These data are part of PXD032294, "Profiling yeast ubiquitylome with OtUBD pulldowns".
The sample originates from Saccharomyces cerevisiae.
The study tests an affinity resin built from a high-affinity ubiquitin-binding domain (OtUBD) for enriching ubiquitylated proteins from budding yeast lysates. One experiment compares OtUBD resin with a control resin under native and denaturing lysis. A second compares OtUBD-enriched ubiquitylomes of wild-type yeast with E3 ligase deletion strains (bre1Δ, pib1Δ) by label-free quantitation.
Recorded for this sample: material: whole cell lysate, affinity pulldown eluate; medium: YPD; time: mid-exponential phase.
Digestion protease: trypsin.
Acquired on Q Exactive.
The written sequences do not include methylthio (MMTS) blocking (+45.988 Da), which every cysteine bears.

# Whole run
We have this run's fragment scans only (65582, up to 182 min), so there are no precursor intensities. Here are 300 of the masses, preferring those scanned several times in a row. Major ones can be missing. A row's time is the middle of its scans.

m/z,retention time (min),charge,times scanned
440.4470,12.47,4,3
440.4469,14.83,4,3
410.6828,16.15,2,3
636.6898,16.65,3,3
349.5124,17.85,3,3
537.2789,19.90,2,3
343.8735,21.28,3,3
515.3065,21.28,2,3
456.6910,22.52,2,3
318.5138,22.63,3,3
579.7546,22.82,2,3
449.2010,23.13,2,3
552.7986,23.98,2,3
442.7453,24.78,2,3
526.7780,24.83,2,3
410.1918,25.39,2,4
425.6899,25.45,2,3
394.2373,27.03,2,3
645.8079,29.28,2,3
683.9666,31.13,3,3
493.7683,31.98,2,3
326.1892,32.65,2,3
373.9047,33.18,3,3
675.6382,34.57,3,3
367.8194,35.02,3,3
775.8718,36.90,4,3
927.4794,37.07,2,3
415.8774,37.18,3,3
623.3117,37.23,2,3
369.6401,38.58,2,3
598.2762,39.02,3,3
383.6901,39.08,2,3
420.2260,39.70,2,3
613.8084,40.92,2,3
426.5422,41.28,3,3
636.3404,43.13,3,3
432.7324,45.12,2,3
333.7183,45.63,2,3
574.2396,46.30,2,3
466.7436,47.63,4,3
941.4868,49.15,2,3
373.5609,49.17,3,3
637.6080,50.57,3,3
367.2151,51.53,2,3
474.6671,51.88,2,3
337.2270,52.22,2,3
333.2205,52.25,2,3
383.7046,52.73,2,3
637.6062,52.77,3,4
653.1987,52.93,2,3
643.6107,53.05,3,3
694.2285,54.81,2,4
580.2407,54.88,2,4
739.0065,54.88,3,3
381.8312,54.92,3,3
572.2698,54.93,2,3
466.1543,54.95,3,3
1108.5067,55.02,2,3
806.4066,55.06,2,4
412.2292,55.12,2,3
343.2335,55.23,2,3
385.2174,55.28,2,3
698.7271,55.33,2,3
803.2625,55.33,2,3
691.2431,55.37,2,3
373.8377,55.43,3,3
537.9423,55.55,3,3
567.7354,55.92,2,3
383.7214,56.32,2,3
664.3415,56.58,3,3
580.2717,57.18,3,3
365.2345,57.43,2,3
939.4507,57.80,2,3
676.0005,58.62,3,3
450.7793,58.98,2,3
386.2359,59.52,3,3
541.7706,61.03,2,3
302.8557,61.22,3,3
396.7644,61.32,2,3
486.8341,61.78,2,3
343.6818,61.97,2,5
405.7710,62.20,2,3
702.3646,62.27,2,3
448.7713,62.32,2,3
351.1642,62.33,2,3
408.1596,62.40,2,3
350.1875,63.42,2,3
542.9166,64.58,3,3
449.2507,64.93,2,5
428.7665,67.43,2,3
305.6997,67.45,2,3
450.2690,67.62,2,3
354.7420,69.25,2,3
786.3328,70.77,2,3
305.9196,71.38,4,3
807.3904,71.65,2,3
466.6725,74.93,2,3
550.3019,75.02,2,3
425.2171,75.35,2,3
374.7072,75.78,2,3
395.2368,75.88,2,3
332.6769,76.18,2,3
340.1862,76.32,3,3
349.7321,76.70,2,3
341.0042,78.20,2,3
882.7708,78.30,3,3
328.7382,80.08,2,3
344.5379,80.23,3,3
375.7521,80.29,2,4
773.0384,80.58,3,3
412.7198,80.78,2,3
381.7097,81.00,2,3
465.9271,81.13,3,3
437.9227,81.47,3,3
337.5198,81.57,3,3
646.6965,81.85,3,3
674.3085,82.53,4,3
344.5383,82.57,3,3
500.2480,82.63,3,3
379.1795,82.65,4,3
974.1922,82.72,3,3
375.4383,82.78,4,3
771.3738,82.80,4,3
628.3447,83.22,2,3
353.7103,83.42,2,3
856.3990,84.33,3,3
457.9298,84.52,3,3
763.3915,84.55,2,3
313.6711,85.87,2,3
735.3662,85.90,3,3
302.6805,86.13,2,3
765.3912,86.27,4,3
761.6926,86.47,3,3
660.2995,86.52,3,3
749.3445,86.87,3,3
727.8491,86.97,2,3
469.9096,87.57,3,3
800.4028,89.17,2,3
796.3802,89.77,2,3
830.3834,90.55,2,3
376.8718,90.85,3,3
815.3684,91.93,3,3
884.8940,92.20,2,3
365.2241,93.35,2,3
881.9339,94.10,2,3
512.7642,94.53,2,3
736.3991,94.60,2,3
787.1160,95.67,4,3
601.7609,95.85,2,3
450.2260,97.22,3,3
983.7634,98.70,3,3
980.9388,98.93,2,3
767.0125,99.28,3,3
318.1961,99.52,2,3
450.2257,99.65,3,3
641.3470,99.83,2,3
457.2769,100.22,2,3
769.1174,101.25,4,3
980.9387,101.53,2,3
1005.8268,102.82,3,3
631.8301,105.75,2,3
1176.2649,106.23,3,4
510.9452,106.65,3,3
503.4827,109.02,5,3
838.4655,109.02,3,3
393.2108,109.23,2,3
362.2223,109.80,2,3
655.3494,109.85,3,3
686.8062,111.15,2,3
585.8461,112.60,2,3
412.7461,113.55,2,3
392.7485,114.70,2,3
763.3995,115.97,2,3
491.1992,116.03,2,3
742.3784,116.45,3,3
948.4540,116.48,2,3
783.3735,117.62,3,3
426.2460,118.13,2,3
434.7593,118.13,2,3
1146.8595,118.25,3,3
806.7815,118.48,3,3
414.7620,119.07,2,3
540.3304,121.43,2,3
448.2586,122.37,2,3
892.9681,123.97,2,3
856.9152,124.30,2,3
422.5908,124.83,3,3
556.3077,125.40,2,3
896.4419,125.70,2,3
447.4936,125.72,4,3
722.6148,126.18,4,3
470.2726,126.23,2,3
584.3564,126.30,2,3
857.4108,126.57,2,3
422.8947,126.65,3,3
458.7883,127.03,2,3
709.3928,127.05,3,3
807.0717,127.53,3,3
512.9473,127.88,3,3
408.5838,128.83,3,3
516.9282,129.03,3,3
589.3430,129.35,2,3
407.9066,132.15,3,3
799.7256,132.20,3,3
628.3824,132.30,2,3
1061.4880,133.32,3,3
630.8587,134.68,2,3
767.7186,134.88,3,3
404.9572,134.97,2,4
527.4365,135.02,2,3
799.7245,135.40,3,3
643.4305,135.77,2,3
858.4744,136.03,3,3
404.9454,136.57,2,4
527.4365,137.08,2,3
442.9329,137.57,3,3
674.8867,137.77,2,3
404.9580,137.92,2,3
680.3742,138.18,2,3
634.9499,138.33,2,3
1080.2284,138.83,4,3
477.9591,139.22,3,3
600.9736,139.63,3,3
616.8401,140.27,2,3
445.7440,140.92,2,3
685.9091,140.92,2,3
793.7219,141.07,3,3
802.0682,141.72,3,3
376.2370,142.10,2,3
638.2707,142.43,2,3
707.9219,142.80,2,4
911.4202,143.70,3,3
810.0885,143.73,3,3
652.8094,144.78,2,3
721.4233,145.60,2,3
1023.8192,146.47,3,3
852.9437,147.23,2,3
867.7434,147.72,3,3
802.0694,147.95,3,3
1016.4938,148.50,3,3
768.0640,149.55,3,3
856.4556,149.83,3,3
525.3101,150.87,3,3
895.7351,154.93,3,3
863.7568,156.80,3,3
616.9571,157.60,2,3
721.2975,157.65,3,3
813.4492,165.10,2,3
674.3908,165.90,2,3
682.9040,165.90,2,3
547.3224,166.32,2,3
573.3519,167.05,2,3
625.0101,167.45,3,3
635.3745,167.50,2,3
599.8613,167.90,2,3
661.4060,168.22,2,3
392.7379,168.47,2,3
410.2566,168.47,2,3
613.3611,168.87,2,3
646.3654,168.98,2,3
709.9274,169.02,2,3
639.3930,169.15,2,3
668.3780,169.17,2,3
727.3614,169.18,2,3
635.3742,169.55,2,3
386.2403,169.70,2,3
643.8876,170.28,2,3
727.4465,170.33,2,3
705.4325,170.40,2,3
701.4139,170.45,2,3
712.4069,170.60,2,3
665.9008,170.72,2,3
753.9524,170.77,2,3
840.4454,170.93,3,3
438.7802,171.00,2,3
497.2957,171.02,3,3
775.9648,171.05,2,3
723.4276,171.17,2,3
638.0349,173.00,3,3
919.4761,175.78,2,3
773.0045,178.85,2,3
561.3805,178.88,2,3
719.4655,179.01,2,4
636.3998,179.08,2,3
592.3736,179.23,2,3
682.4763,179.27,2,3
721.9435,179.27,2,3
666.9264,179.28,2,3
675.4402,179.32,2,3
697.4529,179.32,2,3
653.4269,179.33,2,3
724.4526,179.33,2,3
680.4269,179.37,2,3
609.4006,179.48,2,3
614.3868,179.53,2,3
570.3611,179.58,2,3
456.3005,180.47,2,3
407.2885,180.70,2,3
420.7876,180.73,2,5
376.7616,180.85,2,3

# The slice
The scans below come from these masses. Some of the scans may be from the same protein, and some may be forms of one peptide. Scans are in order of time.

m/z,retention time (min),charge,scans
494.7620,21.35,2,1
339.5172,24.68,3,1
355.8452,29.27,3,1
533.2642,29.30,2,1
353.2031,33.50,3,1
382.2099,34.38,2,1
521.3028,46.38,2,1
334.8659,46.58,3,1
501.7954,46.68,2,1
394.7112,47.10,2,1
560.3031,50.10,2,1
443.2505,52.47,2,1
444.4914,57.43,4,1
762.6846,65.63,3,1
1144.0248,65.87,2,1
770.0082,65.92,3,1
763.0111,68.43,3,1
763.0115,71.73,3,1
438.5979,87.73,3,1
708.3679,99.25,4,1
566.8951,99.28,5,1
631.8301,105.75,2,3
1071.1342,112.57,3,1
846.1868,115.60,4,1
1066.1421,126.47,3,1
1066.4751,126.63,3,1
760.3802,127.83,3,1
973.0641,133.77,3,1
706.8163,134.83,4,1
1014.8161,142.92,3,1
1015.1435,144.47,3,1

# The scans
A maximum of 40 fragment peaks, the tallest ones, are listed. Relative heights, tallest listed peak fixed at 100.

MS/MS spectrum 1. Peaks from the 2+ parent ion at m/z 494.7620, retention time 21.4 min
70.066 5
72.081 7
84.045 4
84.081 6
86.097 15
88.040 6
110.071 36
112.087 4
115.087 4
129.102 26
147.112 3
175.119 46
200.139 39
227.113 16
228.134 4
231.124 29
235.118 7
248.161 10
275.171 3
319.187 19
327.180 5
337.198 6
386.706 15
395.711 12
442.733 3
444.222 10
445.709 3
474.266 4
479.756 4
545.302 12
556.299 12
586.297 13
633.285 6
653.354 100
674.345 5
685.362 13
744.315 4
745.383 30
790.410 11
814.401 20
Assignments:
  175.119 y1+
  745.383 y7+
  814.401 b8+
  227.113 b2-NH3+
  685.362 b7+
  586.297 b6+
  545.302 y5+
  444.222 b4+
  72.081 immonium V
  674.345 y6+
  112.087 immonium R-NH3
  474.266 y4+
  84.045 immonium E-H2O
  442.733 y8-NH3++
Suggested sequence: SRAEAAVER
Certainty: high
Alternative assignments: n/a
Likely co-fragmented peptide: AKHPHLMR [z=2] - b2+ 200.139, b3+ 337.198, y4+ 556.299, y5+ 653.354, y6+ 790.410

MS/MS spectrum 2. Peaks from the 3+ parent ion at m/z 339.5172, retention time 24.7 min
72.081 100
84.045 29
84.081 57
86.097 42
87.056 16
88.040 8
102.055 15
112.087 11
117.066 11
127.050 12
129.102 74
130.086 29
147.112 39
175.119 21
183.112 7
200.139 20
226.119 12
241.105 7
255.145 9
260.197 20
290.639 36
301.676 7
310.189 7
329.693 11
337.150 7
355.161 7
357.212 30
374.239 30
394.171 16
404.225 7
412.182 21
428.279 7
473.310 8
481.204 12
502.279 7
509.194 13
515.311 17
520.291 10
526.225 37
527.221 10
Assignments:
  72.081 immonium V
  129.102 y1-H2O+
  84.081 immonium K-NH3
  86.097 immonium L/I
  147.112 y1+
  526.225 b5-H2O+
  374.239 y3+
  357.212 y3-NH3+
  84.045 immonium E-H2O
  130.086 y1-NH3+
  412.182 b4-H2O+
  260.197 y2+
  87.056 immonium N
  102.055 a1+
  473.310 y4+
  88.040 immonium D
  355.161 b3-H2O+
Suggested sequence: EDKGNVNLK
Certainty: high
Alternative assignments: n/a

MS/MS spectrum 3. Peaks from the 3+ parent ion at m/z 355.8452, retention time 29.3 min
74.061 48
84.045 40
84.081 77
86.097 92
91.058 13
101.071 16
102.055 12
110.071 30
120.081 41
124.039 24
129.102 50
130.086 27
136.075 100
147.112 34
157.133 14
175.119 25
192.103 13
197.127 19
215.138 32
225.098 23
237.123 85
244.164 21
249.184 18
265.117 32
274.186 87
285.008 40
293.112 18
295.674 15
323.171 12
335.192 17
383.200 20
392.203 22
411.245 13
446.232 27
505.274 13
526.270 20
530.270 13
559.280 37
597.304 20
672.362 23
Assignments:
  136.075 immonium Y
  86.097 immonium L/I
  237.123 a2+
  84.081 immonium K-NH3
  129.102 y1-H2O+
  74.061 y1++
  84.045 immonium E-H2O
  559.280 y5+
  147.112 y1+
  265.117 b2+
  110.071 immonium H
  130.086 y1-NH3+
  672.362 y6+
  225.098 SH internal
  392.203 y7-H2O++
  293.112 YE internal
  335.192 y3+
  102.055 immonium E
Suggested sequence: TYEISHSTK
Certainty: high
Alternative assignments: n/a

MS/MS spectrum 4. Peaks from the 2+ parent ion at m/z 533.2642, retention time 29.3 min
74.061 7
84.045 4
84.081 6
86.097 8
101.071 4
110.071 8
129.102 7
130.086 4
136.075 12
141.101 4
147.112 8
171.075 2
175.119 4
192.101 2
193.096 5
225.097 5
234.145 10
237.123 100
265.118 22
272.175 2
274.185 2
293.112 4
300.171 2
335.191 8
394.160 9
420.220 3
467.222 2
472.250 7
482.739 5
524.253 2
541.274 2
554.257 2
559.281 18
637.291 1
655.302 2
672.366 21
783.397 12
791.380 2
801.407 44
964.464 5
The same neutral mass as scan 3, at another charge and at about the same time. Shared peaks include that scan's b2+, y1+, y3+, y5+ and y6+.
Assignments:
  237.123 a2+
  801.407 y7+
  265.118 b2+
  672.366 y6+
  559.281 y5+
  783.397 y7-H2O+
  136.075 immonium Y
  394.160 b3+
  86.097 immonium L/I
  110.071 immonium H
  147.112 y1+
  335.191 y3+
  472.250 y4+
  129.102 y1-H2O+
  74.061 a1+
  84.081 immonium K-NH3
  225.097 SH internal
  964.464 y8+
  482.739 y8++
  293.112 YE internal
  130.086 y1-NH3+
  84.045 immonium E-H2O
  467.222 EISH internal
  541.274 y5-H2O+
  524.253 parent-H2O++
Suggested sequence: TYEISHSTK
Certainty: high
Alternative assignments: n/a

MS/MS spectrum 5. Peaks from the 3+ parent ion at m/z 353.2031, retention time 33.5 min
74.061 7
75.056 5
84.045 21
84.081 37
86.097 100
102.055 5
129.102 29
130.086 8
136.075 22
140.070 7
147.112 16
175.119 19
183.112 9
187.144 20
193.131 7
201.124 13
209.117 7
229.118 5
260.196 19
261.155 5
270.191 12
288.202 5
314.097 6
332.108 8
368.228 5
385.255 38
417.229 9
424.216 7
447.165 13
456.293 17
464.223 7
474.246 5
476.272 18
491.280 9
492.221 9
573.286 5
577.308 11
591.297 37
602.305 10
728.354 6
Assignments:
  86.097 immonium L/I
  385.255 y3+
  84.045 immonium Q-NH3
  175.119 y1+
  456.293 y4+
  270.191 b2+
  602.305 b5+
  417.229 b3+
  193.131 y3++
  209.117 b3++
  229.118 b4-NH3++
  474.246 b4+
  288.202 y2+
  368.228 y3-NH3+
Suggested sequence: RIM(ox)GQAPIR
Certainty: high
Alternative assignments: n/a

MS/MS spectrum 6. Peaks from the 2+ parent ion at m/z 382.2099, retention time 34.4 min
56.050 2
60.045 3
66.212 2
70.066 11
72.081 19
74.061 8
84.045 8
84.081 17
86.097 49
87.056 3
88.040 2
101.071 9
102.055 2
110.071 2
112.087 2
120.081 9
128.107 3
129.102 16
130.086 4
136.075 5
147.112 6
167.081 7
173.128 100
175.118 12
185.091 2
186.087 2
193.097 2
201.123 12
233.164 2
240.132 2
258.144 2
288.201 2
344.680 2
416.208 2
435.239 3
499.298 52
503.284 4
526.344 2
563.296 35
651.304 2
Assignments:
  173.128 a2+
  499.298 y5-CH4SO+
  86.097 immonium L/I
  563.296 y5+
  72.081 immonium V
  175.118 y1+
  201.123 b2+
  74.061 a1+
  435.239 y3+
  258.144 b3+
  112.087 immonium R-NH3
  240.132 b3-H2O+
Suggested sequence: TVGALM(ox)R
Certainty: high
Alternative assignments: n/a

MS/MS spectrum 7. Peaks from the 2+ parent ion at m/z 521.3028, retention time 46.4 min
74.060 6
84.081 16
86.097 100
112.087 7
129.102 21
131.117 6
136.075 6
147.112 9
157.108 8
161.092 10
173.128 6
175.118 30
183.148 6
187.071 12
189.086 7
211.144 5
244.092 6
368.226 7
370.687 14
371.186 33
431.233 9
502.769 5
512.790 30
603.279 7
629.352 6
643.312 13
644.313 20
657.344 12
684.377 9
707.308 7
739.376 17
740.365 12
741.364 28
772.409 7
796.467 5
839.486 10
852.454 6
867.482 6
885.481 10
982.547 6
Assignments:
  86.097 immonium L/I
  512.790 parent-NH3++
  175.118 y1+
  657.344 b6+
  839.486 a8+
  885.481 y8+
  157.108 y1-H2O+
  112.087 immonium R-NH3
  368.226 y3-NH3+
  772.409 y7+
  629.352 a6+
  867.482 b8+
Suggested sequence: RIMGQAPIR
Certainty: high
Alternative assignments: n/a

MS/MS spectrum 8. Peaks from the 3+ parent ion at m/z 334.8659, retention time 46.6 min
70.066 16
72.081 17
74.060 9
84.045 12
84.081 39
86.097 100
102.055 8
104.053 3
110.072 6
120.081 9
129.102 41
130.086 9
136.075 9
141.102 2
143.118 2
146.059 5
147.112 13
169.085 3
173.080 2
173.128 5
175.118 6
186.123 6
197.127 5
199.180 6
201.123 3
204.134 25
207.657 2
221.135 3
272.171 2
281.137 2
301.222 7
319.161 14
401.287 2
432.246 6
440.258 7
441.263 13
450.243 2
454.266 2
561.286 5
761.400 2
Assignments:
  86.097 immonium L/I
  129.102 y1-H2O+
  84.081 immonium K-NH3
  204.134 y2+
  72.081 immonium V
  319.161 y3+
  147.112 y1+
  84.045 immonium E-H2O
  130.086 y1-NH3+
  74.060 y1++
  102.055 immonium E
  432.246 y4+
  186.123 y2-H2O+
  173.128 TV-CO internal
  561.286 y5+
  201.123 TV internal
  761.400 y7+
Suggested sequence: IKTVELDGK
Certainty: high
Alternative assignments: n/a

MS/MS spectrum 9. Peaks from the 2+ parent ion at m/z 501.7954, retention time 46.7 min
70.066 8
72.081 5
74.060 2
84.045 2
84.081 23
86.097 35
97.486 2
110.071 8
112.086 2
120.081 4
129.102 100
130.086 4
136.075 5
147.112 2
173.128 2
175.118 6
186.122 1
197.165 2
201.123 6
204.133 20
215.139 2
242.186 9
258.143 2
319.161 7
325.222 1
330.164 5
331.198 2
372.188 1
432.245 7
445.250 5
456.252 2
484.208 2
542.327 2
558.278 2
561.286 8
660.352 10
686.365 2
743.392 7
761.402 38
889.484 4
Same neutral mass as scan 8, at another charge and at about the same time. Shared peaks include that scan's y1+, y2+, y3+, y4+, y5+ and y7+.
Assignments:
  129.102 y1-H2O+
  761.402 y7+
  86.097 immonium L/I
  84.081 immonium K-NH3
  204.133 y2+
  660.352 y6+
  242.186 b2+
  561.286 y5+
  743.392 y7-H2O+
  432.245 y4+
  319.161 y3+
  201.123 TV internal
  445.250 y8++
  72.081 immonium V
  330.164 TVE internal
  889.484 y8+
  130.086 y1-NH3+
  84.045 immonium E-H2O
  147.112 y1+
  173.128 TV-CO internal
  74.060 immonium T
  186.122 y2-H2O+
  325.222 b3-H2O+
Suggested sequence: IKTVELDGK
Certainty: high
Alternative assignments: n/a

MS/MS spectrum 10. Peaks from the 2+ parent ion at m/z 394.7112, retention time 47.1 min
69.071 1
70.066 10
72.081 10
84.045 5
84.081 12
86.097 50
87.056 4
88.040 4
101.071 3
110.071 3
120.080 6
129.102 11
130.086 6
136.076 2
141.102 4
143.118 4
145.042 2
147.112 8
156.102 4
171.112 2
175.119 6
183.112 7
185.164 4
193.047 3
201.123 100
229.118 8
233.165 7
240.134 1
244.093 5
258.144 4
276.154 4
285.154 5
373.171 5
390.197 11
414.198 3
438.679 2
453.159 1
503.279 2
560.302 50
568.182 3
Assignments:
  201.123 a2+
  560.302 y5+
  86.097 immonium L/I
  84.081 immonium K-NH3
  129.102 y1-H2O+
  390.197 y3+
  229.118 b2+
  147.112 y1+
  130.086 y1-NH3+
  244.093 NE internal
  84.045 immonium E-H2O
  285.154 GLN internal
  373.171 y3-NH3+
  258.144 a3+
  88.040 a1+
  87.056 immonium N
  276.154 y2+
  143.118 LG-CO internal
  414.198 GLNE internal
  503.279 y4+
  171.112 LG internal
Suggested sequence: DLGLNEK
Certainty: high
Alternative assignments: n/a

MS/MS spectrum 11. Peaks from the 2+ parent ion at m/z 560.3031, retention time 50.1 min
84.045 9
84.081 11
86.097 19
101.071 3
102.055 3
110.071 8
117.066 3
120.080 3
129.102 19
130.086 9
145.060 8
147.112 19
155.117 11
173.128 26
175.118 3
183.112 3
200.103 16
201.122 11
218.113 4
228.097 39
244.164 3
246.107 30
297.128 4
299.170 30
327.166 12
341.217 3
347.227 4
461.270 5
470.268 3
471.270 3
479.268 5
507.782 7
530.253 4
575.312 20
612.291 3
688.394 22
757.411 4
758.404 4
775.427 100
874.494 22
Assignments:
  775.427 y7+
  228.097 b3-H2O+
  246.107 b3+
  173.128 TV-CO internal
  688.394 y6+
  874.494 y8+
  575.312 y5+
  147.112 y1+
  86.097 immonium L/I
  129.102 y1-H2O+
  327.166 b4-H2O+
  201.122 TV internal
  84.081 immonium K-NH3
  130.086 y1-NH3+
  145.060 b2+
  507.782 y10-H2O++
  479.268 y9-H2O++
  461.270 y4+
  758.404 y7-NH3+
  347.227 y3+
  757.411 y7-H2O+
  218.113 a3+
  183.112 TV-H2O internal
  117.066 a2+
Suggested sequence: SGTVSLNNTVK
Certainty: high
Alternative assignments: n/a

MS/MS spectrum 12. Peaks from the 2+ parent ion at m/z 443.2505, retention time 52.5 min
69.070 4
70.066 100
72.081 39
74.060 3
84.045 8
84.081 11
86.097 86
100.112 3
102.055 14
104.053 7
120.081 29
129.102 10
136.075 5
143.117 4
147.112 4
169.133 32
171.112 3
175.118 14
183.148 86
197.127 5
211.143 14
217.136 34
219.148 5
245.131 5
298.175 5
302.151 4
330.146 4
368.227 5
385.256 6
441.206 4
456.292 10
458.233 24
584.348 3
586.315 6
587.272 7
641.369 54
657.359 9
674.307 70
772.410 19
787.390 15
Compared with scan 5, this peptide measures about 172.10 Da lighter. Shared peaks include scan 5's y1+, y3+ and y4+. Moved by the same mass: that scan's b3+ to 245.131 (b2+ here), b4+ to 302.151 (b3+ here).
Assignments:
  70.066 immonium P
  183.148 PI-CO internal
  86.097 immonium L/I
  641.369 y6+
  217.136 a2+
  772.410 y7+
  211.143 PI internal
  175.118 y1+
  456.292 y4+
  84.045 immonium Q-NH3
  104.053 immonium M
  385.256 y3+
  368.227 y3-NH3+
  245.131 b2+
  302.151 b3+
  584.348 y5+
Suggested sequence: IMGQAPIR
Certainty: high
Alternative assignments: n/a

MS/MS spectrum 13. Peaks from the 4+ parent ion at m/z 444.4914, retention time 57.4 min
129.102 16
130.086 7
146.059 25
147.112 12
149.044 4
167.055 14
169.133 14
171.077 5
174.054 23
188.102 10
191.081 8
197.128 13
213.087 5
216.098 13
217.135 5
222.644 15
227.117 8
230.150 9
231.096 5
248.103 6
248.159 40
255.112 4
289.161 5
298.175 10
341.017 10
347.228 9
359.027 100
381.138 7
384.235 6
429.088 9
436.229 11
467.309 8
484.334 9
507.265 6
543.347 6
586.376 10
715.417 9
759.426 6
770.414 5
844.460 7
Assignments: nothing assigned
Suggested sequence: no peptide assigned

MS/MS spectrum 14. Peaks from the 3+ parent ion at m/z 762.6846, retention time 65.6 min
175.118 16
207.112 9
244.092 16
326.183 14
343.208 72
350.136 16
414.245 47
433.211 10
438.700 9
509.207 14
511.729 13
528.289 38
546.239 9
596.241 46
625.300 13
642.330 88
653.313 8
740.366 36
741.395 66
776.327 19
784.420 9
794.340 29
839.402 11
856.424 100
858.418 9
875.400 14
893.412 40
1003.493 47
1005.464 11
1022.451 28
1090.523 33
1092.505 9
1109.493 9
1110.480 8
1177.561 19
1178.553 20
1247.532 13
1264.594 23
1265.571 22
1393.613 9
Assignments:
  856.424 y8+
  642.330 y6+
  343.208 y3+
  741.395 y7+
  1003.493 y9+
  414.245 y4+
  596.241 b5+
  893.412 b8+
  528.289 y5+
  1090.523 y10+
  794.340 b7+
  1022.451 b9+
  1264.594 y12+
  776.327 b7-H2O+
  1177.561 y11+
  244.092 b2+
  350.136 SFD internal
  175.118 y1+
  326.183 y3-NH3+
  875.400 b8-H2O+
  509.207 b4+
  511.729 b9++
  625.300 y6-NH3+
  839.402 y8-NH3+
  1109.493 b10+
  546.239 b10-H2O++
Suggested sequence: NEQHSPTVESSSFDVNNAPAR
Certainty: high
Alternative assignments: n/a

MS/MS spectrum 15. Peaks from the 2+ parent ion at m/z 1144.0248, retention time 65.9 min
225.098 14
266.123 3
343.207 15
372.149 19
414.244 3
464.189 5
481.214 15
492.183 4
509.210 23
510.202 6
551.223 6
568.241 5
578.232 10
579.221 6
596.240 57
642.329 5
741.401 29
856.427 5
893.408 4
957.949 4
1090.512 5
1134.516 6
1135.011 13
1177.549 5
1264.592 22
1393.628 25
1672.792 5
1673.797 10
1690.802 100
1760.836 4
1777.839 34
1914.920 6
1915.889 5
Assignments:
  1690.802 y16+
  596.240 b5+
  1777.839 y17+
  741.401 y7+
  1393.628 y13+
  509.210 b4+
  1264.592 y12+
  372.149 b3+
  481.214 a4+
  343.207 y3+
  225.098 HS internal
  1135.011 parent-NH3++
  578.232 b5-H2O+
  1673.797 y16-NH3+
  579.221 b5-NH3+
  1914.920 y18+
  1134.516 parent-H2O++
  1090.512 y10+
  1672.792 y16-H2O+
  642.329 y6+
  856.427 y8+
  1177.549 y11+
  568.241 a5+
  957.949 y18++
  492.183 b4-NH3+
  893.408 b8+
  266.123 QH internal
  414.244 y4+
Suggested sequence: NEQHSPTVESSSFDVNNAPAR at M+1
Certainty: high
Alternative assignments: n/a

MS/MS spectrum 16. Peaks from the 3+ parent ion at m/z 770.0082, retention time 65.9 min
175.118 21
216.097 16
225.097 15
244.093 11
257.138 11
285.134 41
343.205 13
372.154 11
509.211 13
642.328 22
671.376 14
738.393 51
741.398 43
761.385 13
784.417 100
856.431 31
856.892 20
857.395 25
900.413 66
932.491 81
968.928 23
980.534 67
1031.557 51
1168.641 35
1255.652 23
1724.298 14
Assignments:
  900.413 y17++
  741.398 y7+
  856.431 y8+
  857.395 y16++ iso1
  968.928 y18++
  642.328 y6+
  175.118 y1+
  856.892 y16++
  216.097 a2+
  509.211 b4+
  343.205 y3+
  244.093 b2+
  372.154 b3+
Suggested sequence: NEQHSPTVESSSFDVNNAPAR plus a sodium ion in place of a proton (+21.982 Da), site not determined
Certainty: low
Alternative assignments: n/a

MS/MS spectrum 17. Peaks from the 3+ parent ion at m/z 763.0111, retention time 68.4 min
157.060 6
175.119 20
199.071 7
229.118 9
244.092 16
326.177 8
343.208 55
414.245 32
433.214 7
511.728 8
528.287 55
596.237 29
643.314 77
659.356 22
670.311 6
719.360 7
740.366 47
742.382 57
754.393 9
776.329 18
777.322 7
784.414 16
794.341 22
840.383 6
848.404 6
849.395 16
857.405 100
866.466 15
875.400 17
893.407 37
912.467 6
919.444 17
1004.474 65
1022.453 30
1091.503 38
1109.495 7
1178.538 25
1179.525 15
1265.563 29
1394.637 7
Relative to scan 14, this peptide measures about 0.98 Da heavier. Recurring here: that scan's b8+, b9+, b9++, b10+, y1+, y3+, y4+ and y5+. Moved by the same mass: scan 14's y6+ to 643.314, y7+ to 742.382, y8+ to 857.405, y9+ to 1004.474, y10+ to 1091.503.
Assignments:
  857.405 y8+
  643.314 y6+
  1004.474 y9+
  742.382 y7+
  343.208 y3+
  528.287 y5+
  1091.503 y10+
  893.407 b8+
  414.245 y4+
  1022.453 b9+
  1265.563 y12+
  596.237 b5+
  1178.538 y11+
  794.341 b7+
  175.119 y1+
  776.329 b7-H2O+
  875.400 b8-H2O+
  244.092 b2+
  229.118 VE internal
  511.728 b9++
  326.177 y3-NH3+
  1109.495 b10+
  777.322 b7-NH3+
  840.383 y8-NH3+
Suggested sequence: NEQHSPTVESSSFDVN(deam)NAPAR
Certainty: fairly high
Alternative assignments: n/a

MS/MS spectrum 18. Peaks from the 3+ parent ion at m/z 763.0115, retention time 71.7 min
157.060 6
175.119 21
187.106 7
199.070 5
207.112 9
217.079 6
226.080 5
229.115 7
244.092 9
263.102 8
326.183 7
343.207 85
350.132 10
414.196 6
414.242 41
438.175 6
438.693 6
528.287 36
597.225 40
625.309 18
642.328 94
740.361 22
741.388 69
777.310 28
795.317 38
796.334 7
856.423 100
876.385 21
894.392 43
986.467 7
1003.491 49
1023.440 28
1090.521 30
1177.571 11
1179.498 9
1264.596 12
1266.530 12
The same precursor as scan 17, but 3 min later. A modification may sit on another residue here, which would move the fragments between the two sites. Shared peaks include that scan's y1+, y3+, y4+ and y5+.
Assignments:
  856.423 y8+
  642.328 y6+
  343.207 y3+
  741.388 y7+
  1003.491 y9+
  894.392 b8+
  414.242 y4+
  597.225 b5+
  795.317 b7+
  528.287 y5+
  1090.521 y10+
  1023.440 b9+
  777.310 b7-H2O+
  175.119 y1+
  876.385 b8-H2O+
  625.309 y6-NH3+
  1264.596 y12+
  1266.530 b12-H2O+
  1177.571 y11+
  350.132 SFD internal
  1179.498 b11-H2O+
  263.102 FD internal
  986.467 y9-NH3+
  326.183 y3-NH3+
  229.115 VE internal
  438.693 b8-H2O++
  217.079 a2+
Suggested sequence: N(deam)EQHSPTVESSSFDVNNAPAR
Certainty: low
Alternative assignments: NEQ(deam)HSPTVESSSFDVNNAPAR (low)
The peaks do not settle the modification site.

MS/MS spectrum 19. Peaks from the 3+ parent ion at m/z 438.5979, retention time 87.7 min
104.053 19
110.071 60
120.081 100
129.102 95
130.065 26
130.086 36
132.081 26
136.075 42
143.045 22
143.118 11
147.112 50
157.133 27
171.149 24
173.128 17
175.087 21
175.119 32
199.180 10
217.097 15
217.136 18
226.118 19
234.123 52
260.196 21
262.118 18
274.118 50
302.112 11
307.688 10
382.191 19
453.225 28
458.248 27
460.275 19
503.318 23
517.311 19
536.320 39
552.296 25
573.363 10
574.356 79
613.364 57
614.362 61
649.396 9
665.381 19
Assignments:
  120.081 immonium F
  129.102 y1-H2O+
  110.071 immonium H
  147.112 y1+
  536.320 y4+
  130.086 y1-NH3+
  453.225 b4+
  552.296 b5+
  104.053 immonium M
  382.191 b3+
  665.381 b6+
  217.136 a2+
Suggested sequence: MIHAVLIFNKK
Certainty: high
Alternative assignments: n/a

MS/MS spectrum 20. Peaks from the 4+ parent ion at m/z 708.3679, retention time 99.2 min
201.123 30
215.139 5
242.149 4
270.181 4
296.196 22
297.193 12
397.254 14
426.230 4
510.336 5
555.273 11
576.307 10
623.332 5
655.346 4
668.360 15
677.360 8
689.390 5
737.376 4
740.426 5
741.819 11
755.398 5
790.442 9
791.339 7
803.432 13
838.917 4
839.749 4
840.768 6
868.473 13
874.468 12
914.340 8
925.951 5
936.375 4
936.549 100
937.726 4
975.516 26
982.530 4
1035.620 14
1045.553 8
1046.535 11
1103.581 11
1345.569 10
Assignments:
  936.549 y8+
  201.123 b2+
  296.196 b3-H2O+
  668.360 PAKEEI internal
  1035.620 y9+
  397.254 y3+
  868.473 b8+
  297.193 PAK internal
  555.273 PAKEE internal
  677.360 PVTEIH internal
  740.426 y6+
  215.139 TI internal
  510.336 y4+
  426.230 b8-NH3++
  839.749 y23+++
Suggested sequence: VTIPAKEEISSSDDDAHVPVTEIHLK
Certainty: fairly high
Alternative assignments: n/a

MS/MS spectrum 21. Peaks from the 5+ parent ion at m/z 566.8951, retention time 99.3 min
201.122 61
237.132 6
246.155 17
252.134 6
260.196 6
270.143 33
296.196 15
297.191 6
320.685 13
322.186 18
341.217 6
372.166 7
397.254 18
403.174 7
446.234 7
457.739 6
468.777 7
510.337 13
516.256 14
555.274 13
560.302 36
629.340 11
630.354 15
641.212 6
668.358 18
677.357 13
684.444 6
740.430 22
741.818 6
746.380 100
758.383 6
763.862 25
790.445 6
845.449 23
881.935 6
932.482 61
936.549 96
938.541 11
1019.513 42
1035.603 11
The same neutral mass as scan 20, in a different charge state and at about the same time. Shared peaks include that scan's b2+, y3+, y4+, y6+, y8+ and y9+.
Assignments:
  936.549 y8+
  201.122 b2+
  740.430 y6+
  397.254 y3+
  668.358 PAKEEI internal
  296.196 b3-H2O+
  510.337 y4+
  677.357 PVTEIH internal
  555.274 PAKEE internal
  1035.603 y9+
  468.777 y8++
  297.191 PAK internal
  881.935 y16++
  260.196 y2+
Suggested sequence: VTIPAKEEISSSDDDAHVPVTEIHLK
Certainty: fairly high
Alternative assignments: n/a

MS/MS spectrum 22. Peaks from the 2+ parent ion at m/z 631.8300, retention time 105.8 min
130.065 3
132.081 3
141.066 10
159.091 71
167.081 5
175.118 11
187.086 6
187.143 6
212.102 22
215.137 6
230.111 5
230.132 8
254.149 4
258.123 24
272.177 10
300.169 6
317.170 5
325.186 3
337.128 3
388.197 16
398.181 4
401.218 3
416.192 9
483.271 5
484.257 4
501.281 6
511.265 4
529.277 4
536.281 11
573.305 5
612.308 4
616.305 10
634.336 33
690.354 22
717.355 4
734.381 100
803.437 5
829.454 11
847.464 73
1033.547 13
Assignments:
  734.381 y6+
  847.464 y7+
  159.091 immonium W
  258.123 AW internal
  212.102 b3-H2O+
  388.197 a4+
  1033.547 y8+
  536.281 y4+
  175.118 y1+
  829.454 y7-H2O+
  141.066 b2-H2O+
  616.305 y5-NH3+
  272.177 WL-CO internal
  416.192 b4+
  187.143 LT-CO internal
  300.169 WL internal
  215.137 LT internal
  501.281 a5+
  317.170 y5++
  230.111 b3+
  529.277 b5+
  398.181 b4-H2O+
  612.308 b6-H2O+
  511.265 b5-H2O+
  717.355 y6-NH3+
  401.218 WLT internal
Suggested sequence: GTAWLTPPTYR
Certainty: high
Alternative assignments: n/a

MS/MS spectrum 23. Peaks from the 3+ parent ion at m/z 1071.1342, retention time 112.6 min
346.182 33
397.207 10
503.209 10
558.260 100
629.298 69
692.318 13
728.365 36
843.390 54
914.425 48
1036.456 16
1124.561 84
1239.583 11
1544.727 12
Assignments:
  558.260 y6+
  1124.561 y12+
  629.298 y7+
  843.390 y9+
  914.425 y10+
  728.365 y8+
  346.182 y4+
  1036.456 b9+
  692.318 b6+
  1239.583 y13+
  397.207 DPLA internal
  503.209 EPEF internal
Suggested sequence: YDGKEVTNEPEFEEGTM(ox)DPLADVAPDGGGR
Certainty: fairly high
Alternative assignments: n/a

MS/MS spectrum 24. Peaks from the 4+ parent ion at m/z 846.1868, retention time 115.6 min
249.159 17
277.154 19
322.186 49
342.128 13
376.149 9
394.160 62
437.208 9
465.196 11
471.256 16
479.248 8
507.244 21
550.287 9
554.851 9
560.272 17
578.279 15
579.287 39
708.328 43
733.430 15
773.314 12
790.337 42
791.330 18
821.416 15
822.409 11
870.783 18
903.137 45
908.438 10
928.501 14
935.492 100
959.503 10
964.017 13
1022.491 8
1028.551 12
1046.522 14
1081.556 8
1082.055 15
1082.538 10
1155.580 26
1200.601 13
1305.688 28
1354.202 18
Assignments:
  935.492 y25+++
  394.160 b3+
  903.137 y24+++
  1305.688 y23++
  507.244 b4+
  277.154 YL internal
  1354.202 y24++
  870.783 y23+++
  249.159 YL-CO internal
  560.272 b5-H2O+
  471.256 K(gg)DL internal
  733.430 y12++
  578.279 b5+
  928.501 y16++
  1200.601 y21++
  964.017 y17++
  554.851 y10++
  550.287 a5+
  376.149 b3-H2O+
  479.248 a4+
Suggested sequence: TEYLAPPPLSEEQASSTDK(gg)DLQRPVAAVVR
Certainty: low
Alternative assignments: n/a

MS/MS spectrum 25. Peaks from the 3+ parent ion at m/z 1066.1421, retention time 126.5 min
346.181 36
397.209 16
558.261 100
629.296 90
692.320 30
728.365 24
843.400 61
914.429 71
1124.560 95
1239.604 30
Assignments:
  558.261 y6+
  1124.560 y12+
  629.296 y7+
  914.429 y10+
  843.400 y9+
  346.181 y4+
  692.320 b6+
  1239.604 y13+
  728.365 y8+
  397.209 DPLA internal
Suggested sequence: YDGKEVTNEPEFEEGTMDPLADVAPDGGGR at M+1
Certainty: fairly high
Alternative assignments: n/a

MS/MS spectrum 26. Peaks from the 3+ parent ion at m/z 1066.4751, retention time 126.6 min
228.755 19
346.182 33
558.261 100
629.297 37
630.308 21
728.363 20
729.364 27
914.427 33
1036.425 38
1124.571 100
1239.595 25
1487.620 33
Assignments:
  558.261 y6+
  1124.571 y12+
  1036.425 b18++
  629.297 y7+
  346.182 y4+
  914.427 y10+
  729.364 y8+ iso1
  1239.595 y13+
  728.363 y8+
Suggested sequence: YDGKEVTNEPEFEEGTMDPLADVAPDGGGR at M+2
Certainty: low
Alternative assignments: n/a

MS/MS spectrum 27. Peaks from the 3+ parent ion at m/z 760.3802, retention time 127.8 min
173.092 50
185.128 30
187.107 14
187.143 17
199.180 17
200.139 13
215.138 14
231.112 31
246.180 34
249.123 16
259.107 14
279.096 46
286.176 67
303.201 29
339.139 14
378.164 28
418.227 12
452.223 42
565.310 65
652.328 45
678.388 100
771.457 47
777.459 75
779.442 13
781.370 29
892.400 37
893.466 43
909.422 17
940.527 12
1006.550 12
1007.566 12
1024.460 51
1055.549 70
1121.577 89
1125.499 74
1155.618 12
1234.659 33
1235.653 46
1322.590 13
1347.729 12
Assignments:
  678.388 b7+
  777.459 b8+
  1125.499 y10+
  1055.549 b10+
  286.176 y3-NH3+
  565.310 b6+
  1024.460 y9+
  279.096 YD internal
  652.328 y6+
  452.223 b5+
  892.400 y8-NH3+
  246.180 y2+
  781.370 y7+
  303.201 y3+
  378.164 VYD internal
  909.422 y8+
  339.139 b4+
  418.227 y4+
  940.527 b9+
Suggested sequence: GSHGIIIVYDVTDQESFN(deam)GVK
Certainty: high
Alternative assignments: n/a

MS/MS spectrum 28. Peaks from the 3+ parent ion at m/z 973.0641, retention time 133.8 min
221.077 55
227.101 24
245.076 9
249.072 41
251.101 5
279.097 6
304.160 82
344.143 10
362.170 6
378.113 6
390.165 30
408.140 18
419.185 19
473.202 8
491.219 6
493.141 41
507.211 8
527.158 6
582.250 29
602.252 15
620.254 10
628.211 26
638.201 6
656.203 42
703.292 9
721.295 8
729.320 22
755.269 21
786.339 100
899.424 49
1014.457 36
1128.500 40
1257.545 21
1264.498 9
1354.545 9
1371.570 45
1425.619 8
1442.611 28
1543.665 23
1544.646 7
Assignments:
  786.339 y6+
  304.160 y2+
  221.077 a2+
  899.424 y7+
  1371.570 y11+
  656.203 b5+
  493.141 b4+
  249.072 b2+
  1128.500 y9+
  1014.457 y8+
  390.165 PEY internal
  582.250 y4+
  1442.611 y12+
  628.211 a5+
  227.101 PE internal
  1543.665 y13+
  729.320 y5+
  1257.545 y10+
  755.269 b6+
  419.185 y3+
  408.140 EDY internal
  344.143 VED internal
  620.254 PEYTE internal
  1354.545 y11-NH3+
  245.076 ED internal
  638.201 b5-H2O+
  279.097 DY internal
  378.113 b3+
  251.101 DY-CO internal
Suggested sequence: CVEDYVPEYTETANENDLGFYDER
Certainty: high
Alternative assignments: n/a

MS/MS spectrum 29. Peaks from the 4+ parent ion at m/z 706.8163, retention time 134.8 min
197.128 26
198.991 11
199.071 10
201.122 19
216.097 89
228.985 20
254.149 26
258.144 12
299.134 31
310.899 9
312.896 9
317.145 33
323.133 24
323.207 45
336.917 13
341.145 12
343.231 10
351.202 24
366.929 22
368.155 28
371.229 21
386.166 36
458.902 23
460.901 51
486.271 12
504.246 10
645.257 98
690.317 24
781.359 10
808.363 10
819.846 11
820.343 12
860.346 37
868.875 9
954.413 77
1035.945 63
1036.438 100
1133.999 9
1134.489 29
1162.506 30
Assignments:
  1036.438 y17++ iso1
  645.257 y5+
  216.097 b2+
  954.413 y16++
  1035.945 y17++
  860.346 y7+
  386.166 b4-H2O+
  317.145 b3+
  299.134 b3-H2O+
  1162.506 y20++
  254.149 GPV internal
  197.128 PV internal
  351.202 PGPV internal
  323.133 y5++
  199.071 b2-NH3+
  1133.999 y19++
  868.875 y14++
Suggested sequence: TNTSPGPVYGNVCRPFLDNTPSHCR
Certainty: fairly high
Alternative assignments: n/a

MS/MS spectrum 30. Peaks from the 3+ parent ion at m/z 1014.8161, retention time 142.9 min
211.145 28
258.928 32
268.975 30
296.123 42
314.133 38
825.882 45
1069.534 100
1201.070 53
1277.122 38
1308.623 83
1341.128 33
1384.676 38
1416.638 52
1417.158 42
Assignments:
  1069.534 y18++
  1308.623 y22++
  1416.638 y24++
  825.882 y14++
  296.123 PSE-H2O internal
  314.133 PSE internal
  211.145 b2+
Suggested sequence: IPSESEFDFNLLRPTM(ox)NNFVNGQSNR
Certainty: low
Alternative assignments: n/a

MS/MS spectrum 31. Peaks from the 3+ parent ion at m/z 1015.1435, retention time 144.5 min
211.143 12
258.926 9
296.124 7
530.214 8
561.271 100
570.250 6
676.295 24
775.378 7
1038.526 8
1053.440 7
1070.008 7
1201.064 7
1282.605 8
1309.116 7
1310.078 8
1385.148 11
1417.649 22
Assignments:
  561.271 y5+
  676.295 y6+
  211.143 b2+
  775.378 y7+
  1201.064 y20++
  1309.116 y22++
  1070.008 y18++
Suggested sequence: IPSESEFDFNLLRPTM(ox)NNFVN(deam)GQSNR
Certainty: fairly high
Alternative assignments: n/a

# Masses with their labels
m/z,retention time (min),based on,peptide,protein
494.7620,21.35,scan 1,SRAEAAVER,BRX1
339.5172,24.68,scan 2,EDKGNVNLK,YPT1
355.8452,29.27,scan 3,TYEISHSTK,BRX1
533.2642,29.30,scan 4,TYEISHSTK,BRX1
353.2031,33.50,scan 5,RIM(ox)GQAPIR,RCR2
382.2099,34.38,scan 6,TVGALM(ox)R,DGK1
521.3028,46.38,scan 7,RIMGQAPIR,RCR2
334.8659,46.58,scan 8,IKTVELDGK,YPT1
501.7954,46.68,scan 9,IKTVELDGK,YPT1
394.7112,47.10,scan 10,DLGLNEK,NPA3
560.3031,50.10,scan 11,SGTVSLNNTVK,TFG1
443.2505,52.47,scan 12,IMGQAPIR,RCR2
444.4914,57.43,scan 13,unknown,-
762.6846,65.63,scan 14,NEQHSPTVESSSFDVNNAPAR,RCR2
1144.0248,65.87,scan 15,NEQHSPTVESSSFDVNNAPAR at M+1,RCR2
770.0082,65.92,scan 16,NEQHSPTVESSSFDVNNAPAR with a sodium ion in place of a proton (+21.982 Da); the site is not settled (only a guess),"RCR2, if the peptide is right"
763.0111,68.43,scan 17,NEQHSPTVESSSFDVN(deam)NAPAR,RCR2
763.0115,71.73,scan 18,N(deam)EQHSPTVESSSFDVNNAPAR (site uncertain),RCR2
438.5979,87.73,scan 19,MIHAVLIFNKK,APS3
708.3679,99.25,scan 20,VTIPAKEEISSSDDDAHVPVTEIHLK,DGK1
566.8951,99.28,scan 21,VTIPAKEEISSSDDDAHVPVTEIHLK,DGK1
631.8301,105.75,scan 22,GTAWLTPPTYR,RCR2
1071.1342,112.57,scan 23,YDGKEVTNEPEFEEGTM(ox)DPLADVAPDGGGR,TFG1
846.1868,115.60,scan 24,TEYLAPPPLSEEQASSTDK(gg)DLQRPVAAVVR (only a guess),"RCR2, if the peptide is right"
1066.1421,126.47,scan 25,YDGKEVTNEPEFEEGTMDPLADVAPDGGGR at M+1,TFG1
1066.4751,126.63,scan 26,YDGKEVTNEPEFEEGTMDPLADVAPDGGGR at M+2 (uncertain),"TFG1, if the peptide is right"
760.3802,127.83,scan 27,GSHGIIIVYDVTDQESFN(deam)GVK,YPT1
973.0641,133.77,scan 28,CVEDYVPEYTETANENDLGFYDER,RCR2
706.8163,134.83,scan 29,TNTSPGPVYGNVCRPFLDNTPSHCR,ALO1
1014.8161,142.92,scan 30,IPSESEFDFNLLRPTM(ox)NNFVNGQSNR (uncertain),"RCR2, if the peptide is right"
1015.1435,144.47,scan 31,IPSESEFDFNLLRPTM(ox)NNFVN(deam)GQSNR,RCR2

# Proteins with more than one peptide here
- Scans 1, 3 and 4: 2 peptides of Ribosome biogenesis protein BRX1 (BRX1, Q08235). These scans cover residues 190-198 and 262-270 of its 291 residues.
- Scans 2, 8, 9 and 27: 3 peptides of GTP-binding protein YPT1 (YPT1, P01123). These scans cover residues 47-55, 80-100 and 186-194 of its 206 residues.
- Scans 5, 7, 12, 14, 15, 17, 18, 22, 28 and 31: 6 peptides of Protein RCR2 (RCR2, Q03446). These scans cover residues 66-85, 97-120 and 159-205 of its 210 residues. Scans 16, 24 and 30 may belong here too.
- Scans 6, 20 and 21: 2 peptides of CTP-dependent diacylglycerol kinase 1 (DGK1, Q12382). These scans cover residues 35-60 and 131-137 of its 290 residues.
- Scans 11, 23 and 25: 2 peptides of Transcription initiation factor IIF subunit alpha (TFG1, P41895). These scans cover residues 185-195 and 290-319 of its 735 residues. Scan 26 may belong here too.